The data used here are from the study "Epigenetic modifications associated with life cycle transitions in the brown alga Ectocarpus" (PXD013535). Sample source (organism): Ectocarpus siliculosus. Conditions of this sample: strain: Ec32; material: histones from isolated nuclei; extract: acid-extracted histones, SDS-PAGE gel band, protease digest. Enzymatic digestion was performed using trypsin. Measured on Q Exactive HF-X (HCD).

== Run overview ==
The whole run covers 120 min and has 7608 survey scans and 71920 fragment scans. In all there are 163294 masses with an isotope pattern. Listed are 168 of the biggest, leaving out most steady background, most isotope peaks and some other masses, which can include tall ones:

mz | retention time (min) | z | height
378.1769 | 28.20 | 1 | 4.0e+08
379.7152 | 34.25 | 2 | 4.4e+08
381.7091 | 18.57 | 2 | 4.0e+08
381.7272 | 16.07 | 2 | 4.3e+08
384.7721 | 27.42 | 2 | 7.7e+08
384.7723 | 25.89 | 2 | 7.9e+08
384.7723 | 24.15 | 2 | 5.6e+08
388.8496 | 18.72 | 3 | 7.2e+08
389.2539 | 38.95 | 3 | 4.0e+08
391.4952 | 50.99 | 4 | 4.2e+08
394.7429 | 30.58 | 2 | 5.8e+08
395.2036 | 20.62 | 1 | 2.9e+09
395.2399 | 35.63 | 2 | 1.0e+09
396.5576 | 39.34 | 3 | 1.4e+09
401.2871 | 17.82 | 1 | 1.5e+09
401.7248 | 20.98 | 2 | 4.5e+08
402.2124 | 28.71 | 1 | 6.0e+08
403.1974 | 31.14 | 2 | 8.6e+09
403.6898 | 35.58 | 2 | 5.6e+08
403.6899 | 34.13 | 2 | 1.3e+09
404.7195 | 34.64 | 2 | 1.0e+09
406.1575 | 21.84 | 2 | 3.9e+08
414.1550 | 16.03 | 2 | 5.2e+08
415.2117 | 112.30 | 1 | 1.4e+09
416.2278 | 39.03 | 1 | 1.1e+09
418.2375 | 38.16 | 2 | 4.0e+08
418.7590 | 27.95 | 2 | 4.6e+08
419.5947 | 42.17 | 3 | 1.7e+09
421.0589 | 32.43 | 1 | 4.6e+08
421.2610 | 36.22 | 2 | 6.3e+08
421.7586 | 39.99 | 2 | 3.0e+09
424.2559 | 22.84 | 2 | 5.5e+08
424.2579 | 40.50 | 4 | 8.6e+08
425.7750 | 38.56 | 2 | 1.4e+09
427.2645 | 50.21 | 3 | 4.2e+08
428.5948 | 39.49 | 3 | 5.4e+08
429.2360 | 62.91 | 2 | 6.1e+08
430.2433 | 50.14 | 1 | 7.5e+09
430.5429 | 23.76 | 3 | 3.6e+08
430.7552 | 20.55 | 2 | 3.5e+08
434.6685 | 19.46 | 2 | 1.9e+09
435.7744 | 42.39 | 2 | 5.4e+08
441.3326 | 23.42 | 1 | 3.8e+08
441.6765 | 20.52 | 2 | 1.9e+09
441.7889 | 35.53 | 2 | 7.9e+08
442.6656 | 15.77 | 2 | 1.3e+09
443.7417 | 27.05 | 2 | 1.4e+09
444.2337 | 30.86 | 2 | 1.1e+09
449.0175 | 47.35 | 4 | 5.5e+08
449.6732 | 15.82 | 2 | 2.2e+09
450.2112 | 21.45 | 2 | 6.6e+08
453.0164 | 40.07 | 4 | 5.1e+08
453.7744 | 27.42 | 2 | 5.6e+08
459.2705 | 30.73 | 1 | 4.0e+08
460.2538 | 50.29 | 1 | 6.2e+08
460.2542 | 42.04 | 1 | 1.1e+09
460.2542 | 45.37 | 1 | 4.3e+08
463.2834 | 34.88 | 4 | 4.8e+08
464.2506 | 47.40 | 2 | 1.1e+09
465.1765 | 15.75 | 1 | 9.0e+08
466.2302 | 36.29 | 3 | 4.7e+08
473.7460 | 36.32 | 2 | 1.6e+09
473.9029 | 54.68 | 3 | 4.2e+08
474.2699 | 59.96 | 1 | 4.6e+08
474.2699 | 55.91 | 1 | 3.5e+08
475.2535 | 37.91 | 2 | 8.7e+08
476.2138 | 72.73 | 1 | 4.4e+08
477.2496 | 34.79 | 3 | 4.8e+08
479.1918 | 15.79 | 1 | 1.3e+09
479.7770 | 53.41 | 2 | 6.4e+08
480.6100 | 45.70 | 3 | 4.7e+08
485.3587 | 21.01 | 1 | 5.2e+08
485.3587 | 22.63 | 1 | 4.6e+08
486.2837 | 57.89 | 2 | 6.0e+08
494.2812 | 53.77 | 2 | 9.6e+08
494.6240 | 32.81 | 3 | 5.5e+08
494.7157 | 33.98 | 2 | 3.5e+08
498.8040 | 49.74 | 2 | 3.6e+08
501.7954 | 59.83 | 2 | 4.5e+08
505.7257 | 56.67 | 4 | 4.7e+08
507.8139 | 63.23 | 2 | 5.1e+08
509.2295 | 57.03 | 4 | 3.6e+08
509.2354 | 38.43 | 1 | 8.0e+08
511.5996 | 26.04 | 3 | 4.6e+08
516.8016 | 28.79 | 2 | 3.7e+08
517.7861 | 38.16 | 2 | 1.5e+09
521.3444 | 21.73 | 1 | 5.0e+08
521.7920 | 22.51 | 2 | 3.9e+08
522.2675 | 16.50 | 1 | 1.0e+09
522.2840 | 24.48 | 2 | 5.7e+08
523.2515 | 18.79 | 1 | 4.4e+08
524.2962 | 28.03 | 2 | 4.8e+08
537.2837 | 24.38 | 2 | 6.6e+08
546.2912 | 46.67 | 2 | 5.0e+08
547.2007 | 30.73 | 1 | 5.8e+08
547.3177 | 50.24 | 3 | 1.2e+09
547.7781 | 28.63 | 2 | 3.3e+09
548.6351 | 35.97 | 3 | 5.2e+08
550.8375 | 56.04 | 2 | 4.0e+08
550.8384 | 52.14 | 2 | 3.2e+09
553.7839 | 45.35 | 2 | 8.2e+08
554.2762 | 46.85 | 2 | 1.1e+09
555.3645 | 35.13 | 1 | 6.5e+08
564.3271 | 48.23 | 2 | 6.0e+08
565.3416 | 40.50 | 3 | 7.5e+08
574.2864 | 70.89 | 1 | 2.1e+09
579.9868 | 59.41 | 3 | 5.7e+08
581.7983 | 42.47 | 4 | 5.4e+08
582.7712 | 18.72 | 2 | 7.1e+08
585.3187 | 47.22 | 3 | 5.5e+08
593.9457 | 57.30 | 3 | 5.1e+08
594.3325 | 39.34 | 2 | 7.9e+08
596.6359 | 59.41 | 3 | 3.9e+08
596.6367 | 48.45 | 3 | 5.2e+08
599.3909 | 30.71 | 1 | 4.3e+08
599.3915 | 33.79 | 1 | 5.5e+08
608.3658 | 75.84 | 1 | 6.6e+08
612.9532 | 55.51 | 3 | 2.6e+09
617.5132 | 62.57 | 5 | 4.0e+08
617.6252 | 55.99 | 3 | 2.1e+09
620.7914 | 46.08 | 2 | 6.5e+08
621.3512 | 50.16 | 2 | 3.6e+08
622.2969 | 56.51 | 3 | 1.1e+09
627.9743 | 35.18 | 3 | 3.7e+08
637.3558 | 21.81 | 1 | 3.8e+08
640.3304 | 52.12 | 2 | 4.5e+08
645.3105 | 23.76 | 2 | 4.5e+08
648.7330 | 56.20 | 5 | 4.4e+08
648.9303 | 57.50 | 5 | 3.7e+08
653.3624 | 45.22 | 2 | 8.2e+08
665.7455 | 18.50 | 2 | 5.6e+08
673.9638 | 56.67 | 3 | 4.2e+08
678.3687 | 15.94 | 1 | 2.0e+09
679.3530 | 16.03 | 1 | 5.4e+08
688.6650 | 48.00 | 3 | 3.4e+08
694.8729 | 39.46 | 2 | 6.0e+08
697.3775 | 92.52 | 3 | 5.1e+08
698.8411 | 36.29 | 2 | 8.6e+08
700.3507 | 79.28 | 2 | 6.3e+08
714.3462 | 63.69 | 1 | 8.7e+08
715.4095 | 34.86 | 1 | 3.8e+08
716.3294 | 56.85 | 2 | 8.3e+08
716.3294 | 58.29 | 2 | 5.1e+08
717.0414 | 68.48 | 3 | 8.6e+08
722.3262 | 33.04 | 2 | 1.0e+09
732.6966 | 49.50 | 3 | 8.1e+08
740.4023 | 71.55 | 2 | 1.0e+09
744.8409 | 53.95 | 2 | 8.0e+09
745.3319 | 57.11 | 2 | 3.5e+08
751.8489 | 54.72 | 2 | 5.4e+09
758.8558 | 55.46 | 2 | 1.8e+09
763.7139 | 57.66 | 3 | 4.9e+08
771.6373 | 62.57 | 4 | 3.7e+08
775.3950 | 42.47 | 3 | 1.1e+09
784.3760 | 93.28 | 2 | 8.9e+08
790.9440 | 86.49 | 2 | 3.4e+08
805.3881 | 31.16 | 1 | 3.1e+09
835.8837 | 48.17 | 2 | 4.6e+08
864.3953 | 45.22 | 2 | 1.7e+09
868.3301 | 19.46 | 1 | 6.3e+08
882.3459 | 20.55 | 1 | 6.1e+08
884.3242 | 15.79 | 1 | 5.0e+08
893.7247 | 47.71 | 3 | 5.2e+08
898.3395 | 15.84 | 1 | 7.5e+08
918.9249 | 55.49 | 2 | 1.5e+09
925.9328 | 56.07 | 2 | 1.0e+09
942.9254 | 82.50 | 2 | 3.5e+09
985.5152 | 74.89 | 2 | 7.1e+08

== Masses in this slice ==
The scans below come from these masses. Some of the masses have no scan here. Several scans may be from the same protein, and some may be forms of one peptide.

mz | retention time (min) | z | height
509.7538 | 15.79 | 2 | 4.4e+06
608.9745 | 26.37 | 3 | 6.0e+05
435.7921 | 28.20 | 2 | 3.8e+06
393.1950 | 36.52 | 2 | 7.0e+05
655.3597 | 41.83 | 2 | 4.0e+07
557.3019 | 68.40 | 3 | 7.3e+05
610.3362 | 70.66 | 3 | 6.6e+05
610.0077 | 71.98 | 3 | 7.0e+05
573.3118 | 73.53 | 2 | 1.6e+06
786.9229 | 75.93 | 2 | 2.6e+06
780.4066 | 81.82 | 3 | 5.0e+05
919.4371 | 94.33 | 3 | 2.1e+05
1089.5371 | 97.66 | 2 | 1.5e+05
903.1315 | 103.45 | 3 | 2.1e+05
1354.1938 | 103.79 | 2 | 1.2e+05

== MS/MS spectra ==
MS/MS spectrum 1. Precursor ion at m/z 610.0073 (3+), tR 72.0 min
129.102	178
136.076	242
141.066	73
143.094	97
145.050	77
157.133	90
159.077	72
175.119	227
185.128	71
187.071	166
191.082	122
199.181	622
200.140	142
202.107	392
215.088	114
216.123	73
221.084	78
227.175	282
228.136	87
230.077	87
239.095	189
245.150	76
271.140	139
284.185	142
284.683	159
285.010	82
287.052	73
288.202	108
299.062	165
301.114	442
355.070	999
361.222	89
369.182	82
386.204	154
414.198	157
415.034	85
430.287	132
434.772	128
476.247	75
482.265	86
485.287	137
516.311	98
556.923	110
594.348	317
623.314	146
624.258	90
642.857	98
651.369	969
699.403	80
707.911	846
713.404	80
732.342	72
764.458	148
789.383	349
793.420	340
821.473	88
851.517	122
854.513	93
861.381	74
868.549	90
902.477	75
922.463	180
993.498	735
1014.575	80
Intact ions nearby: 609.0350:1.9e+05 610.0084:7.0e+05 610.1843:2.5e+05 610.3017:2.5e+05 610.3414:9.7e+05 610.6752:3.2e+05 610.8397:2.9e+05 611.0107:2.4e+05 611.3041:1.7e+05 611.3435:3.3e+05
Call: ADNLINGVYPIIDRVR [0.99]
Source protein: Uncharacterized protein (Esi_0012_0107, D8LDI8)
Peak annotations: 136.08 imm Y | 159.08 a2 | 175.12 y1 | 187.07 b2 | 271.14 int NGV | 301.11 b3 | 386.20 a4 | 414.20 b4 | 430.29 y3 | 434.77 y7²⁺ | 594.35 y10²⁺ | 623.31 b6-H2O | 642.86 y11-NH3²⁺ | 651.37 y11²⁺ | 699.40 y12-NH3²⁺ | 707.91 y12²⁺ | 764.46 y13²⁺ | 821.47 y14²⁺ | 851.52 y7-NH3 | 1014.58 y8-NH3

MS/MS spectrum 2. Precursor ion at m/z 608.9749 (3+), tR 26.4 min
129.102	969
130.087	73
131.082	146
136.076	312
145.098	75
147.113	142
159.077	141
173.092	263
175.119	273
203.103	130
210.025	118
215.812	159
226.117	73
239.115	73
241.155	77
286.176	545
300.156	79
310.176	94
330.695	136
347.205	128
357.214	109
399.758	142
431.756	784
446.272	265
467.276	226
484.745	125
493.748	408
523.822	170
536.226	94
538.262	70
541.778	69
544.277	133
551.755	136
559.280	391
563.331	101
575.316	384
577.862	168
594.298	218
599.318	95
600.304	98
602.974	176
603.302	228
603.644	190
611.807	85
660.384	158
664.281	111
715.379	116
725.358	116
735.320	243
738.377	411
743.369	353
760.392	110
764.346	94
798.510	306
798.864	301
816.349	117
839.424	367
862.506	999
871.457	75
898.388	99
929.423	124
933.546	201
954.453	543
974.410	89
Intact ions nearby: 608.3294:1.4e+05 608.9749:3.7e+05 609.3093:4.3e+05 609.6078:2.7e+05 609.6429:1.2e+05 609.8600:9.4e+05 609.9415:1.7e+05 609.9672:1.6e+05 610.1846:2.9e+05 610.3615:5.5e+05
Call: IRDSSPSKDTYEVATR [0.99]
Source protein: Aminopeptidase (Esi_0021_0133, D7FQZ3)
Peak annotations: 136.08 imm Y | 175.12 y1 | 300.16 int EVA | 347.21 y3 | 446.27 y4 | 484.75 b9-H2O²⁺ | 493.75 b9²⁺ | 541.78 y9²⁺ | 544.28 b10²⁺ | 559.28 b5 | 575.32 y5 | 602.97 precursor-H2O³⁺ | 603.30 precursor-NH3³⁺ | 715.38 a7 | 725.36 b7-H2O | 738.38 y6 | 743.37 b7 | 839.42 y7 | 871.46 b8 | 954.45 y8

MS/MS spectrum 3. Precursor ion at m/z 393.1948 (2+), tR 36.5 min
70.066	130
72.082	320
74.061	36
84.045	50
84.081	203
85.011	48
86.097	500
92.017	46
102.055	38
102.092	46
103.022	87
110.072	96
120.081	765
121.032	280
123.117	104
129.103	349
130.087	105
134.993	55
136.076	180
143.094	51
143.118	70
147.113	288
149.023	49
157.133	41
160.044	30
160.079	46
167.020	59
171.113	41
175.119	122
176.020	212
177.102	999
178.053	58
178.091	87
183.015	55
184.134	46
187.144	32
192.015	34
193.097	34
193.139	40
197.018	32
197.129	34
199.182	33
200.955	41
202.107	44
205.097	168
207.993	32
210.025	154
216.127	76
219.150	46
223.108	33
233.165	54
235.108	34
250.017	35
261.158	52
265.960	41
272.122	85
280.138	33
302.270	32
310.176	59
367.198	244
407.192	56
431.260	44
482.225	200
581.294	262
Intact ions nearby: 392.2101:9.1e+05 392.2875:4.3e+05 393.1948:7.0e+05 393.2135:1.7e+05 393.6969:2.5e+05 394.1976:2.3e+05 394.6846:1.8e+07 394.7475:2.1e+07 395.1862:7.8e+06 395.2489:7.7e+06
Call: GFVDGYK [0.98]
Source protein: Uncharacterized protein (Esi_0012_0107, D8LDI8)
Peak annotations: 72.08 imm V | 84.08 imm K-NH3 | 120.08 imm F | 129.10 y1-H2O | 130.09 y1-NH3 | 136.08 imm Y | 147.11 y1 | 177.10 a2 | 205.10 b2 | 272.12 int VDG | 310.18 y2 | 367.20 y3 | 482.23 y4 | 581.29 y5

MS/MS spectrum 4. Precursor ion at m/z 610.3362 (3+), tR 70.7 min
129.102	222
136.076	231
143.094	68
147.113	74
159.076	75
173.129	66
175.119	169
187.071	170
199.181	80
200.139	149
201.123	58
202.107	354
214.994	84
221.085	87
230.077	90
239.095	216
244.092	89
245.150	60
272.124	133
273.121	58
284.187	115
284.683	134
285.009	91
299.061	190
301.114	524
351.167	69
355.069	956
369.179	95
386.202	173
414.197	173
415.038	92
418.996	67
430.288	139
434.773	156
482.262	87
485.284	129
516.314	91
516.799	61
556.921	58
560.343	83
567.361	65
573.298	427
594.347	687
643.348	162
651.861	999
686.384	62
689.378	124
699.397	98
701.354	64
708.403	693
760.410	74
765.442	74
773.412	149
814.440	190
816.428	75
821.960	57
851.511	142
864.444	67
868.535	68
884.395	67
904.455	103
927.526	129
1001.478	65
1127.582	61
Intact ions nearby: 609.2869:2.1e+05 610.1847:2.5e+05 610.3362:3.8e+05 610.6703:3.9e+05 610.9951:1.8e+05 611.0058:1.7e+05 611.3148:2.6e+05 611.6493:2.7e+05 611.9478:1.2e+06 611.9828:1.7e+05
Against scan 1, the neutral mass is about 0.99 Da heavier. Shared peaks include that scan's b2, b3, b4, y1, y3, y7²⁺ and y10²⁺. Moved by the same mass, divided by the ion's charge: scan 1's y11²⁺ to 651.86, y12²⁺ to 708.40, y14²⁺ to 821.96.
Call: ADNLIN[Deamidated]GVYPIIDRVR [0.99]
Source protein: Uncharacterized protein (Esi_0012_0107, D8LDI8)
Peak annotations: 136.08 imm Y | 159.08 a2 | 175.12 y1 | 187.07 b2 | 230.08 int DN | 272.12 int N[Deamidated]GV | 273.12 a3 | 301.11 b3 | 386.20 a4 | 414.20 b4 | 430.29 y3 | 434.77 y7²⁺ | 594.35 y10²⁺ | 643.35 y11-NH3²⁺ | 651.86 y11²⁺ | 699.40 y12-H2O²⁺ | 708.40 y12²⁺ | 821.96 y14²⁺ | 851.51 y7-NH3 | 868.54 y7

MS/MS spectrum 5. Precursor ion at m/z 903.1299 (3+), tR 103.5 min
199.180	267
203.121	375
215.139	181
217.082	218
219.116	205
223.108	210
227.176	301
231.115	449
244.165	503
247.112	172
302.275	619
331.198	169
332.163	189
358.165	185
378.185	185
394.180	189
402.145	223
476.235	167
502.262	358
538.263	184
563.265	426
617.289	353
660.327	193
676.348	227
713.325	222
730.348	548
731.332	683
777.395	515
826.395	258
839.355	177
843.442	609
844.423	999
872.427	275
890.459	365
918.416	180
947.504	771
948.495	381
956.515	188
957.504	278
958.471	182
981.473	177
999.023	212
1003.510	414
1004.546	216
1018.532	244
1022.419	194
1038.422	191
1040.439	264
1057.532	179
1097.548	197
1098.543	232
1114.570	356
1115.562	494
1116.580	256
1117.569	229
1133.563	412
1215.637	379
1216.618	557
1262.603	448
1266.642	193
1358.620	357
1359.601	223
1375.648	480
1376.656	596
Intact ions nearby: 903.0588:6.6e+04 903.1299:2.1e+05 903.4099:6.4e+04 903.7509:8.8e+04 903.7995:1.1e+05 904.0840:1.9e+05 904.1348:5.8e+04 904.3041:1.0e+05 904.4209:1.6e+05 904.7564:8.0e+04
Call: ILTTTSESGLLSELEDAGLTLSEAEK [0.90]
Source protein: Uncharacterized protein (Esi_0012_0107, D8LDI8)
Peak annotations: 199.18 a2 | 227.18 b2 | 476.24 y4 | 563.27 y5 | 676.35 y6 | 777.40 y7 | 844.42 y16-NH3²⁺ | 872.43 b9-H2O | 890.46 b9 | 947.50 y9 | 1018.53 y10 | 1115.56 y11-H2O | 1133.56 y11 | 1262.60 y12

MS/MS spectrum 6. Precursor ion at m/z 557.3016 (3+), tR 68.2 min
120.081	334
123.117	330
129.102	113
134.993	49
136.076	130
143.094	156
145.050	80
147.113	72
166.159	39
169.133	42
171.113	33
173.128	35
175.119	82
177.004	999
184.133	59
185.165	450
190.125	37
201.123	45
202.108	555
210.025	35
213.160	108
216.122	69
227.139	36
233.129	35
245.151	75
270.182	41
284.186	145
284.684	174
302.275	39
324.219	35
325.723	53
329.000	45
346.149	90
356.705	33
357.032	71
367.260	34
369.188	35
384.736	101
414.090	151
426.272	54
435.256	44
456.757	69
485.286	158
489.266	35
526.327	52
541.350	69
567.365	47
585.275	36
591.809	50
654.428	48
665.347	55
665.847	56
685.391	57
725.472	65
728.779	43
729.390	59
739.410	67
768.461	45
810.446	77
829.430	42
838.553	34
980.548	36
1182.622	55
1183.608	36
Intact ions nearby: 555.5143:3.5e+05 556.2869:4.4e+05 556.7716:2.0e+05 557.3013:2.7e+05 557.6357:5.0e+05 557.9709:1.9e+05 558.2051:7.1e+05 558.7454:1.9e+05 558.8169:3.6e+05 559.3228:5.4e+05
Call: no peptide assigned

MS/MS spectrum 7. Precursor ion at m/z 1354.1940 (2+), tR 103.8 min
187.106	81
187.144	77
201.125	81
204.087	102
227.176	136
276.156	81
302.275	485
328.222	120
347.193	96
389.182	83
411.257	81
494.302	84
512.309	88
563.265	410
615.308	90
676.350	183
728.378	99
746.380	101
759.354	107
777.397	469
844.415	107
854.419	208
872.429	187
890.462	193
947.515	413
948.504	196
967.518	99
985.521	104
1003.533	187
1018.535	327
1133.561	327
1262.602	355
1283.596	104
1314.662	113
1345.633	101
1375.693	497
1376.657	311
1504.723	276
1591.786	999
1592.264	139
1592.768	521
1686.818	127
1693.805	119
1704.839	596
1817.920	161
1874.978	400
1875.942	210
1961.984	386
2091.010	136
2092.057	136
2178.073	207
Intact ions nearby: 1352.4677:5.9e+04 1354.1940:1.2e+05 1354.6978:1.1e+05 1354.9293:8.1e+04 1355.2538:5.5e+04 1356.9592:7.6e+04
Same neutral mass as scan 5, at another charge and at about the same time. The peaks in common include scan 5's b9, y5, y6, y7, y9, y10, y11 and y12.
Call: ILTTTSESGLLSELEDAGLTLSEAEK [0.99]
Source protein: Uncharacterized protein (Esi_0012_0107, D8LDI8)
Peak annotations: 201.13 int LS | 227.18 b2 | 276.16 y2 | 328.22 b3 | 347.19 y3 | 411.26 b4-H2O | 512.31 b5-H2O | 563.27 y5 | 676.35 y6 | 728.38 b7-H2O | 746.38 b7 | 777.40 y7 | 844.42 y16-NH3²⁺ | 872.43 b9-H2O | 890.46 b9 | 947.52 y9 | 985.52 b10-H2O | 1003.53 b10 | 1018.54 y10 | 1133.56 y11 | 1262.60 y12 | 1314.66 b13-H2O | 1375.69 y13 | 1504.72 y14 | 1591.79 y15 | 1686.82 y16-H2O | 1704.84 y16 | 1817.92 b18 | 1874.98 y18 | 1961.98 y19 | 2091.01 y20 | 2178.07 y21

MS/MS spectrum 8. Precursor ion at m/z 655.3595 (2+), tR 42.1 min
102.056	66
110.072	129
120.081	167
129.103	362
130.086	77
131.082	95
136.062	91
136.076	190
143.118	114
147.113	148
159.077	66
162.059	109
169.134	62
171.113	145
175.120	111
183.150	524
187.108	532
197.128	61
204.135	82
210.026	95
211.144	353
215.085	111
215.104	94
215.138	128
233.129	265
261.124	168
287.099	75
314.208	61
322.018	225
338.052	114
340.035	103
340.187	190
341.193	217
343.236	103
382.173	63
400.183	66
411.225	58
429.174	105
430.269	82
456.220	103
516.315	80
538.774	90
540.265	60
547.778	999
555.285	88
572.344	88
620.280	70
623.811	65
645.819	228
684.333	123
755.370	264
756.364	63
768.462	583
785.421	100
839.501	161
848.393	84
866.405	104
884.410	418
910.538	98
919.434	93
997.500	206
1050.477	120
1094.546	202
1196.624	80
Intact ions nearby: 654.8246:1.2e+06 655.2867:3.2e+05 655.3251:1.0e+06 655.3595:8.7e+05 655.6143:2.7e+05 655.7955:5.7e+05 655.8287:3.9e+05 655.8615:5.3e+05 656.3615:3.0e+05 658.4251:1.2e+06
Call: LGGGDAAPVAASPVK [0.99]
Source protein: Uncharacterized protein (Esi_0012_0107, D8LDI8)
Peak annotations: 129.10 y1-H2O | 130.09 y1-NH3 | 143.12 a2 | 147.11 y1 | 171.11 b2 | 343.24 y3 | 382.17 b5-H2O | 400.18 b5 | 430.27 y4 | 572.34 y6 | 768.46 y8 | 839.50 y9 | 910.54 y10 | 1196.62 y14

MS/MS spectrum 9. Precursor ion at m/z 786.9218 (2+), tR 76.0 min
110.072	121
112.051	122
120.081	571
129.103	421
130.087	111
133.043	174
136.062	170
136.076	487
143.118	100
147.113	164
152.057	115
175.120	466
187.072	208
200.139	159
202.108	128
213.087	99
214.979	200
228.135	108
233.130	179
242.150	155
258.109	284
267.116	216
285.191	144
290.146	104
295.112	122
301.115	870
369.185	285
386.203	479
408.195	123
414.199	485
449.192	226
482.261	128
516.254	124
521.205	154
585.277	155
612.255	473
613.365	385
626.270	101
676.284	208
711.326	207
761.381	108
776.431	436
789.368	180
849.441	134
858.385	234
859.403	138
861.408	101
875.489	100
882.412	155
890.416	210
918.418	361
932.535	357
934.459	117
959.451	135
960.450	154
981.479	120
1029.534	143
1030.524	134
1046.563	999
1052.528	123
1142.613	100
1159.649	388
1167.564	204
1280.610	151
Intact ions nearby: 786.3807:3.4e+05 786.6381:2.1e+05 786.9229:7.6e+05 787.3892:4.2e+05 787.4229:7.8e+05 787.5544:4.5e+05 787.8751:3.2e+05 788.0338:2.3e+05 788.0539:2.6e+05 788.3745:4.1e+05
Against scan 1, this peptide measures about 255.17 Da lighter. The peaks in common include scan 1's b2, b3, b4 and y1.
Call: ADNLINGVYPIIDR [0.99]
Source protein: Uncharacterized protein (Esi_0012_0107, D8LDI8)
Peak annotations: 136.08 imm Y | 175.12 y1 | 187.07 b2 | 200.14 int NL-CO | 228.14 int NL | 290.15 y2 | 301.12 b3 | 386.20 y3-NH3 | 414.20 b4 | 613.37 y5 | 776.43 y6 | 1029.53 y9-NH3 | 1046.56 y9 | 1142.61 y10-NH3 | 1159.65 y10

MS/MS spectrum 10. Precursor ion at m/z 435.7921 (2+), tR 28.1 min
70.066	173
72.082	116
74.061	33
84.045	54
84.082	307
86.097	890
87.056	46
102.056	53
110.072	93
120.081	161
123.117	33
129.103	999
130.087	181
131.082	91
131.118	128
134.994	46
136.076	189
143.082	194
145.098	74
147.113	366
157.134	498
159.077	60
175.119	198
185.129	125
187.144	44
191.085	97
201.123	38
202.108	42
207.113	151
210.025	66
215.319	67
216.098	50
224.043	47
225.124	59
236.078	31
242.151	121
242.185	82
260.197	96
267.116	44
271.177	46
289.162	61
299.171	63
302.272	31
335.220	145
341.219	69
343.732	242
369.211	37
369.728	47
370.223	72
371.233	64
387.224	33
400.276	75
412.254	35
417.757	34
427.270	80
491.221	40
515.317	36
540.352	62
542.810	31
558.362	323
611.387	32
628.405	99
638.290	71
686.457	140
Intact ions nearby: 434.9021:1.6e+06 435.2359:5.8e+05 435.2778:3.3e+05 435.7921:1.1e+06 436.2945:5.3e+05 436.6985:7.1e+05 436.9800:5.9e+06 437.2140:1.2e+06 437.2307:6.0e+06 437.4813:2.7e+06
Call: ALKGAGLLK [0.80]; else other [0.20]
Source protein: Uncharacterized protein (Esi_0012_0107, D8LDI8), if the peptide is right
Peak annotations: 84.08 imm K-NH3 | 86.10 imm L/I | 129.10 y1-H2O | 130.09 y1-NH3 | 147.11 y1 | 157.13 a2 | 185.13 b2 | 242.15 int AGL | 242.19 y2-H2O | 260.20 y2 | 299.17 int GAGL | 335.22 y7-NH3²⁺ | 343.73 y7²⁺ | 400.28 y8²⁺ | 558.36 y6 | 611.39 b7 | 686.46 y7

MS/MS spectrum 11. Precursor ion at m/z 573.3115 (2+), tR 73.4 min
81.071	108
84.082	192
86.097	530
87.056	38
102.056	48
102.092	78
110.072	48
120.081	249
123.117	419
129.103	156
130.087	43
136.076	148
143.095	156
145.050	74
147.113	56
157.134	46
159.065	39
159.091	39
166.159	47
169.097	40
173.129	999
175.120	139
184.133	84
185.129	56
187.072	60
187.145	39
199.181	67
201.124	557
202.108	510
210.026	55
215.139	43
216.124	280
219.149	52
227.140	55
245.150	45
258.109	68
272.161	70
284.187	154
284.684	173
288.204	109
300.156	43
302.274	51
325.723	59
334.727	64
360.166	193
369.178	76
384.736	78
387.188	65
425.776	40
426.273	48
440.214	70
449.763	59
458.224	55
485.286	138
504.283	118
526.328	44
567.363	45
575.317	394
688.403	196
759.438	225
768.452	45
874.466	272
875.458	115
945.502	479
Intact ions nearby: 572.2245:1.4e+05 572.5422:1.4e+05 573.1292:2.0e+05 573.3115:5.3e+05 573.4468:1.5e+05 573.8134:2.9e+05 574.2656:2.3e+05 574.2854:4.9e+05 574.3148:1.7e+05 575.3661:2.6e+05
Call: SLADALASELR [0.99]
Source protein: Aminopeptidase (Esi_0021_0133, D7FQZ3)
Peak annotations: 86.10 imm L/I | 102.06 imm E | 157.13 int LA-CO | 173.13 a2 | 175.12 y1 | 185.13 int LA | 187.07 int AD | 201.12 b2 | 258.11 int ADA | 272.16 b3 | 288.20 y2 | 300.16 int LAD | 369.18 b4-H2O | 387.19 b4 | 440.21 b5-H2O | 458.22 b5 | 504.28 y4 | 575.32 y5 | 688.40 y6 | 759.44 y7 | 874.47 y8 | 945.50 y9

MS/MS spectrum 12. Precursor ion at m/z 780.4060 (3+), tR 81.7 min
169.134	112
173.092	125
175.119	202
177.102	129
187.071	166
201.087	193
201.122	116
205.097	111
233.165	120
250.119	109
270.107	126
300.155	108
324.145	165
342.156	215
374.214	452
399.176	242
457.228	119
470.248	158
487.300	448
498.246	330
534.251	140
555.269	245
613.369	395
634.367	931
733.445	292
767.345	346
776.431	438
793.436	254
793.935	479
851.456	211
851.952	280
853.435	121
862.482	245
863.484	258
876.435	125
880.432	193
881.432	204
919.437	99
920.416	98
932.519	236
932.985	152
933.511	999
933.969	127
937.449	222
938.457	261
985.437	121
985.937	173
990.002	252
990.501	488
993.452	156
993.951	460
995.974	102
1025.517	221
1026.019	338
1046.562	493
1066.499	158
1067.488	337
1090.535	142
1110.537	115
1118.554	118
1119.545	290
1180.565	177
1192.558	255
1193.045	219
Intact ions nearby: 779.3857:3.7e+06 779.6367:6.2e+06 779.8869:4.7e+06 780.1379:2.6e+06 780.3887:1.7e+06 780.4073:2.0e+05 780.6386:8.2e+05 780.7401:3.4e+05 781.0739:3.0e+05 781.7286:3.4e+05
Compared with scan 9, the neutral mass is about 766.37 Da heavier. The peaks in common include scan 9's y1, y5, y6 and y9. Shifted by that mass: that scan's b3 to 1067.49 (b10 here), b4 to 1180.57 (b11 here).
Call: GFVDGYKADNLINGVYPIIDR [0.90]
Source protein: Uncharacterized protein (Esi_0012_0107, D8LDI8)
Peak annotations: 175.12 y1 | 177.10 a2 | 205.10 b2 | 534.25 b10²⁺ | 613.37 y5 | 776.43 y6 | 932.52 y8 | 1046.56 y9 | 1067.49 b10 | 1180.57 b11
Apparently also in the isolation window: GFHGVGPDLGEANYDWRNPVAEVFIARQ, 4+, precursor 779.39. Ions: 342.16 b3 | 374.21 y3 | 399.18 b4 | 487.30 y4 | 498.25 b5 | 555.27 b6 | 634.37 y5 | 767.35 b8 | 862.48 y7 | 880.43 b9 | 933.51 y8 | 937.45 b10 | 1066.50 b11

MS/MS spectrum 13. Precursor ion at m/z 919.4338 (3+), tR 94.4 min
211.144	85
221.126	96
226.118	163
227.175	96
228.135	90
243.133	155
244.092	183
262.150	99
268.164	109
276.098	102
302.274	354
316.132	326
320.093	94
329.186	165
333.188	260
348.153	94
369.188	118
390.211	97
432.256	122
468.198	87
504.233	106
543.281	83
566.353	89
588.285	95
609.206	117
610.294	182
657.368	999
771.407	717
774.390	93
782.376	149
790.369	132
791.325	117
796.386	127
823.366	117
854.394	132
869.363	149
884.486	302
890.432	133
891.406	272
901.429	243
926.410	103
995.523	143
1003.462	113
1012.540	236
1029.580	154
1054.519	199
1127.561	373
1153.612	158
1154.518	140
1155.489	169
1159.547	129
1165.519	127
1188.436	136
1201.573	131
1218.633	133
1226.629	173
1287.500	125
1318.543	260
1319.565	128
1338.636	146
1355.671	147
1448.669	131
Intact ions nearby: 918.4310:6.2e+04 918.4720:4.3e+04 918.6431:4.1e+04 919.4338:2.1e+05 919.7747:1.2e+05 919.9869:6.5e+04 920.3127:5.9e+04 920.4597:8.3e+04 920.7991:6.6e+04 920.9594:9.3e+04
Call: DGSGYEFLGDM[Oxidation]VLEVDQLNPQVASR isolated at M+1 [0.99]
Source protein: Aminopeptidase (Esi_0021_0133, D7FQZ3)
Peak annotations: 226.12 int PQ | 243.13 int LE | 244.09 int DQ | 262.15 y2 | 329.19 y6²⁺ | 333.19 y3 | 432.26 y4 | 543.28 y5-NH3 | 609.21 b6 | 657.37 y6 | 771.41 y7 | 869.36 b8 | 884.49 y8 | 995.52 y9-NH3 | 1012.54 y9 | 1127.56 y10 | 1188.44 b11 | 1226.63 y11 | 1287.50 b12 | 1338.64 y12-NH3 | 1355.67 y12

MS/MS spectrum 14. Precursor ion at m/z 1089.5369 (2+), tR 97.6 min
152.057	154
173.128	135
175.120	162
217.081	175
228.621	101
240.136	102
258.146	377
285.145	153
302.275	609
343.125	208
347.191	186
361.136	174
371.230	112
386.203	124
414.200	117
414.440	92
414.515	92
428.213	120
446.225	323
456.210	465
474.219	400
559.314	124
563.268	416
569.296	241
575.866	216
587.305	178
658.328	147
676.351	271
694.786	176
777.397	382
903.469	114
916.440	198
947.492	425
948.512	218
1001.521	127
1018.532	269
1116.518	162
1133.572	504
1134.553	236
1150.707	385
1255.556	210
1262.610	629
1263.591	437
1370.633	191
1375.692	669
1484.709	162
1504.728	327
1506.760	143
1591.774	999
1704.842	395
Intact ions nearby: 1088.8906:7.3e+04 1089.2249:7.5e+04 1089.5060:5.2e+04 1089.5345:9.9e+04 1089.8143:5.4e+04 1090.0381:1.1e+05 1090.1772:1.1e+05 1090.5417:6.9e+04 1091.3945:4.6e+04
Compared with scan 5, the neutral mass is about 529.31 Da lighter. The peaks in common include scan 5's y5, y6, y7, y9, y10, y11 and y12.
Call: SESGLLSELEDAGLTLSEAEK [0.99]
Source protein: Uncharacterized protein (Esi_0012_0107, D8LDI8)
Peak annotations: 217.08 b2 | 258.15 y2-H2O | 343.13 b4-H2O | 347.19 y3 | 361.14 b4 | 371.23 int SGLL | 446.23 a5 | 456.21 b5-H2O | 474.22 b5 | 563.27 y5 | 569.30 b6-H2O | 587.31 b6 | 658.33 y6-H2O | 676.35 y6 | 777.40 y7 | 947.49 y9 | 1001.52 y10-NH3 | 1018.53 y10 | 1133.57 y11 | 1262.61 y12 | 1375.69 y13 | 1484.71 b15-H2O | 1504.73 y14 | 1591.77 y15 | 1704.84 y16

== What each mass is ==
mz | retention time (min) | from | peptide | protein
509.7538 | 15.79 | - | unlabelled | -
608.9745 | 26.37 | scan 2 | IRDSSPSKDTYEVATR | Aminopeptidase (D7FQZ3)
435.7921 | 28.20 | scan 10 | ALKGAGLLK (uncertain) | Uncharacterized protein (D8LDI8), if the peptide is right
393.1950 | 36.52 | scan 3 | GFVDGYK | Uncharacterized protein (D8LDI8)
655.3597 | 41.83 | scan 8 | LGGGDAAPVAASPVK | Uncharacterized protein (D8LDI8)
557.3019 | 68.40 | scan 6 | unlabelled | -
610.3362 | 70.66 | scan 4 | ADNLIN[Deamidated]GVYPIIDRVR | Uncharacterized protein (D8LDI8)
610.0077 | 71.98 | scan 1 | ADNLINGVYPIIDRVR | Uncharacterized protein (D8LDI8)
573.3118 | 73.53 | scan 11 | SLADALASELR | Aminopeptidase (D7FQZ3)
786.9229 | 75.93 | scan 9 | ADNLINGVYPIIDR | Uncharacterized protein (D8LDI8)
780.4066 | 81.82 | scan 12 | GFVDGYKADNLINGVYPIIDR | Uncharacterized protein (D8LDI8)
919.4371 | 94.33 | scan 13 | DGSGYEFLGDM[Oxidation]VLEVDQLNPQVASR isolated at M+1 | Aminopeptidase (D7FQZ3)
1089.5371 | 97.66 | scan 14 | SESGLLSELEDAGLTLSEAEK | Uncharacterized protein (D8LDI8)
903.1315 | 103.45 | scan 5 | ILTTTSESGLLSELEDAGLTLSEAEK | Uncharacterized protein (D8LDI8)
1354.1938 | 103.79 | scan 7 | ILTTTSESGLLSELEDAGLTLSEAEK | Uncharacterized protein (D8LDI8)

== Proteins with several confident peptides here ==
- Scans 1, 3, 4, 5, 7, 8, 9, 12 and 14: 7 peptides of Uncharacterized protein (Esi_0012_0107, D8LDI8). These scans cover residues 75-97, 101-126 and 181-195 of its 296 residues. Scan 10 may belong here too.
- Scans 2, 11 and 13: 3 peptides of Aminopeptidase (Esi_0021_0133, D7FQZ3). These scans cover residues 822-832, 981-1005 and 1031-1046 of its 1049 residues.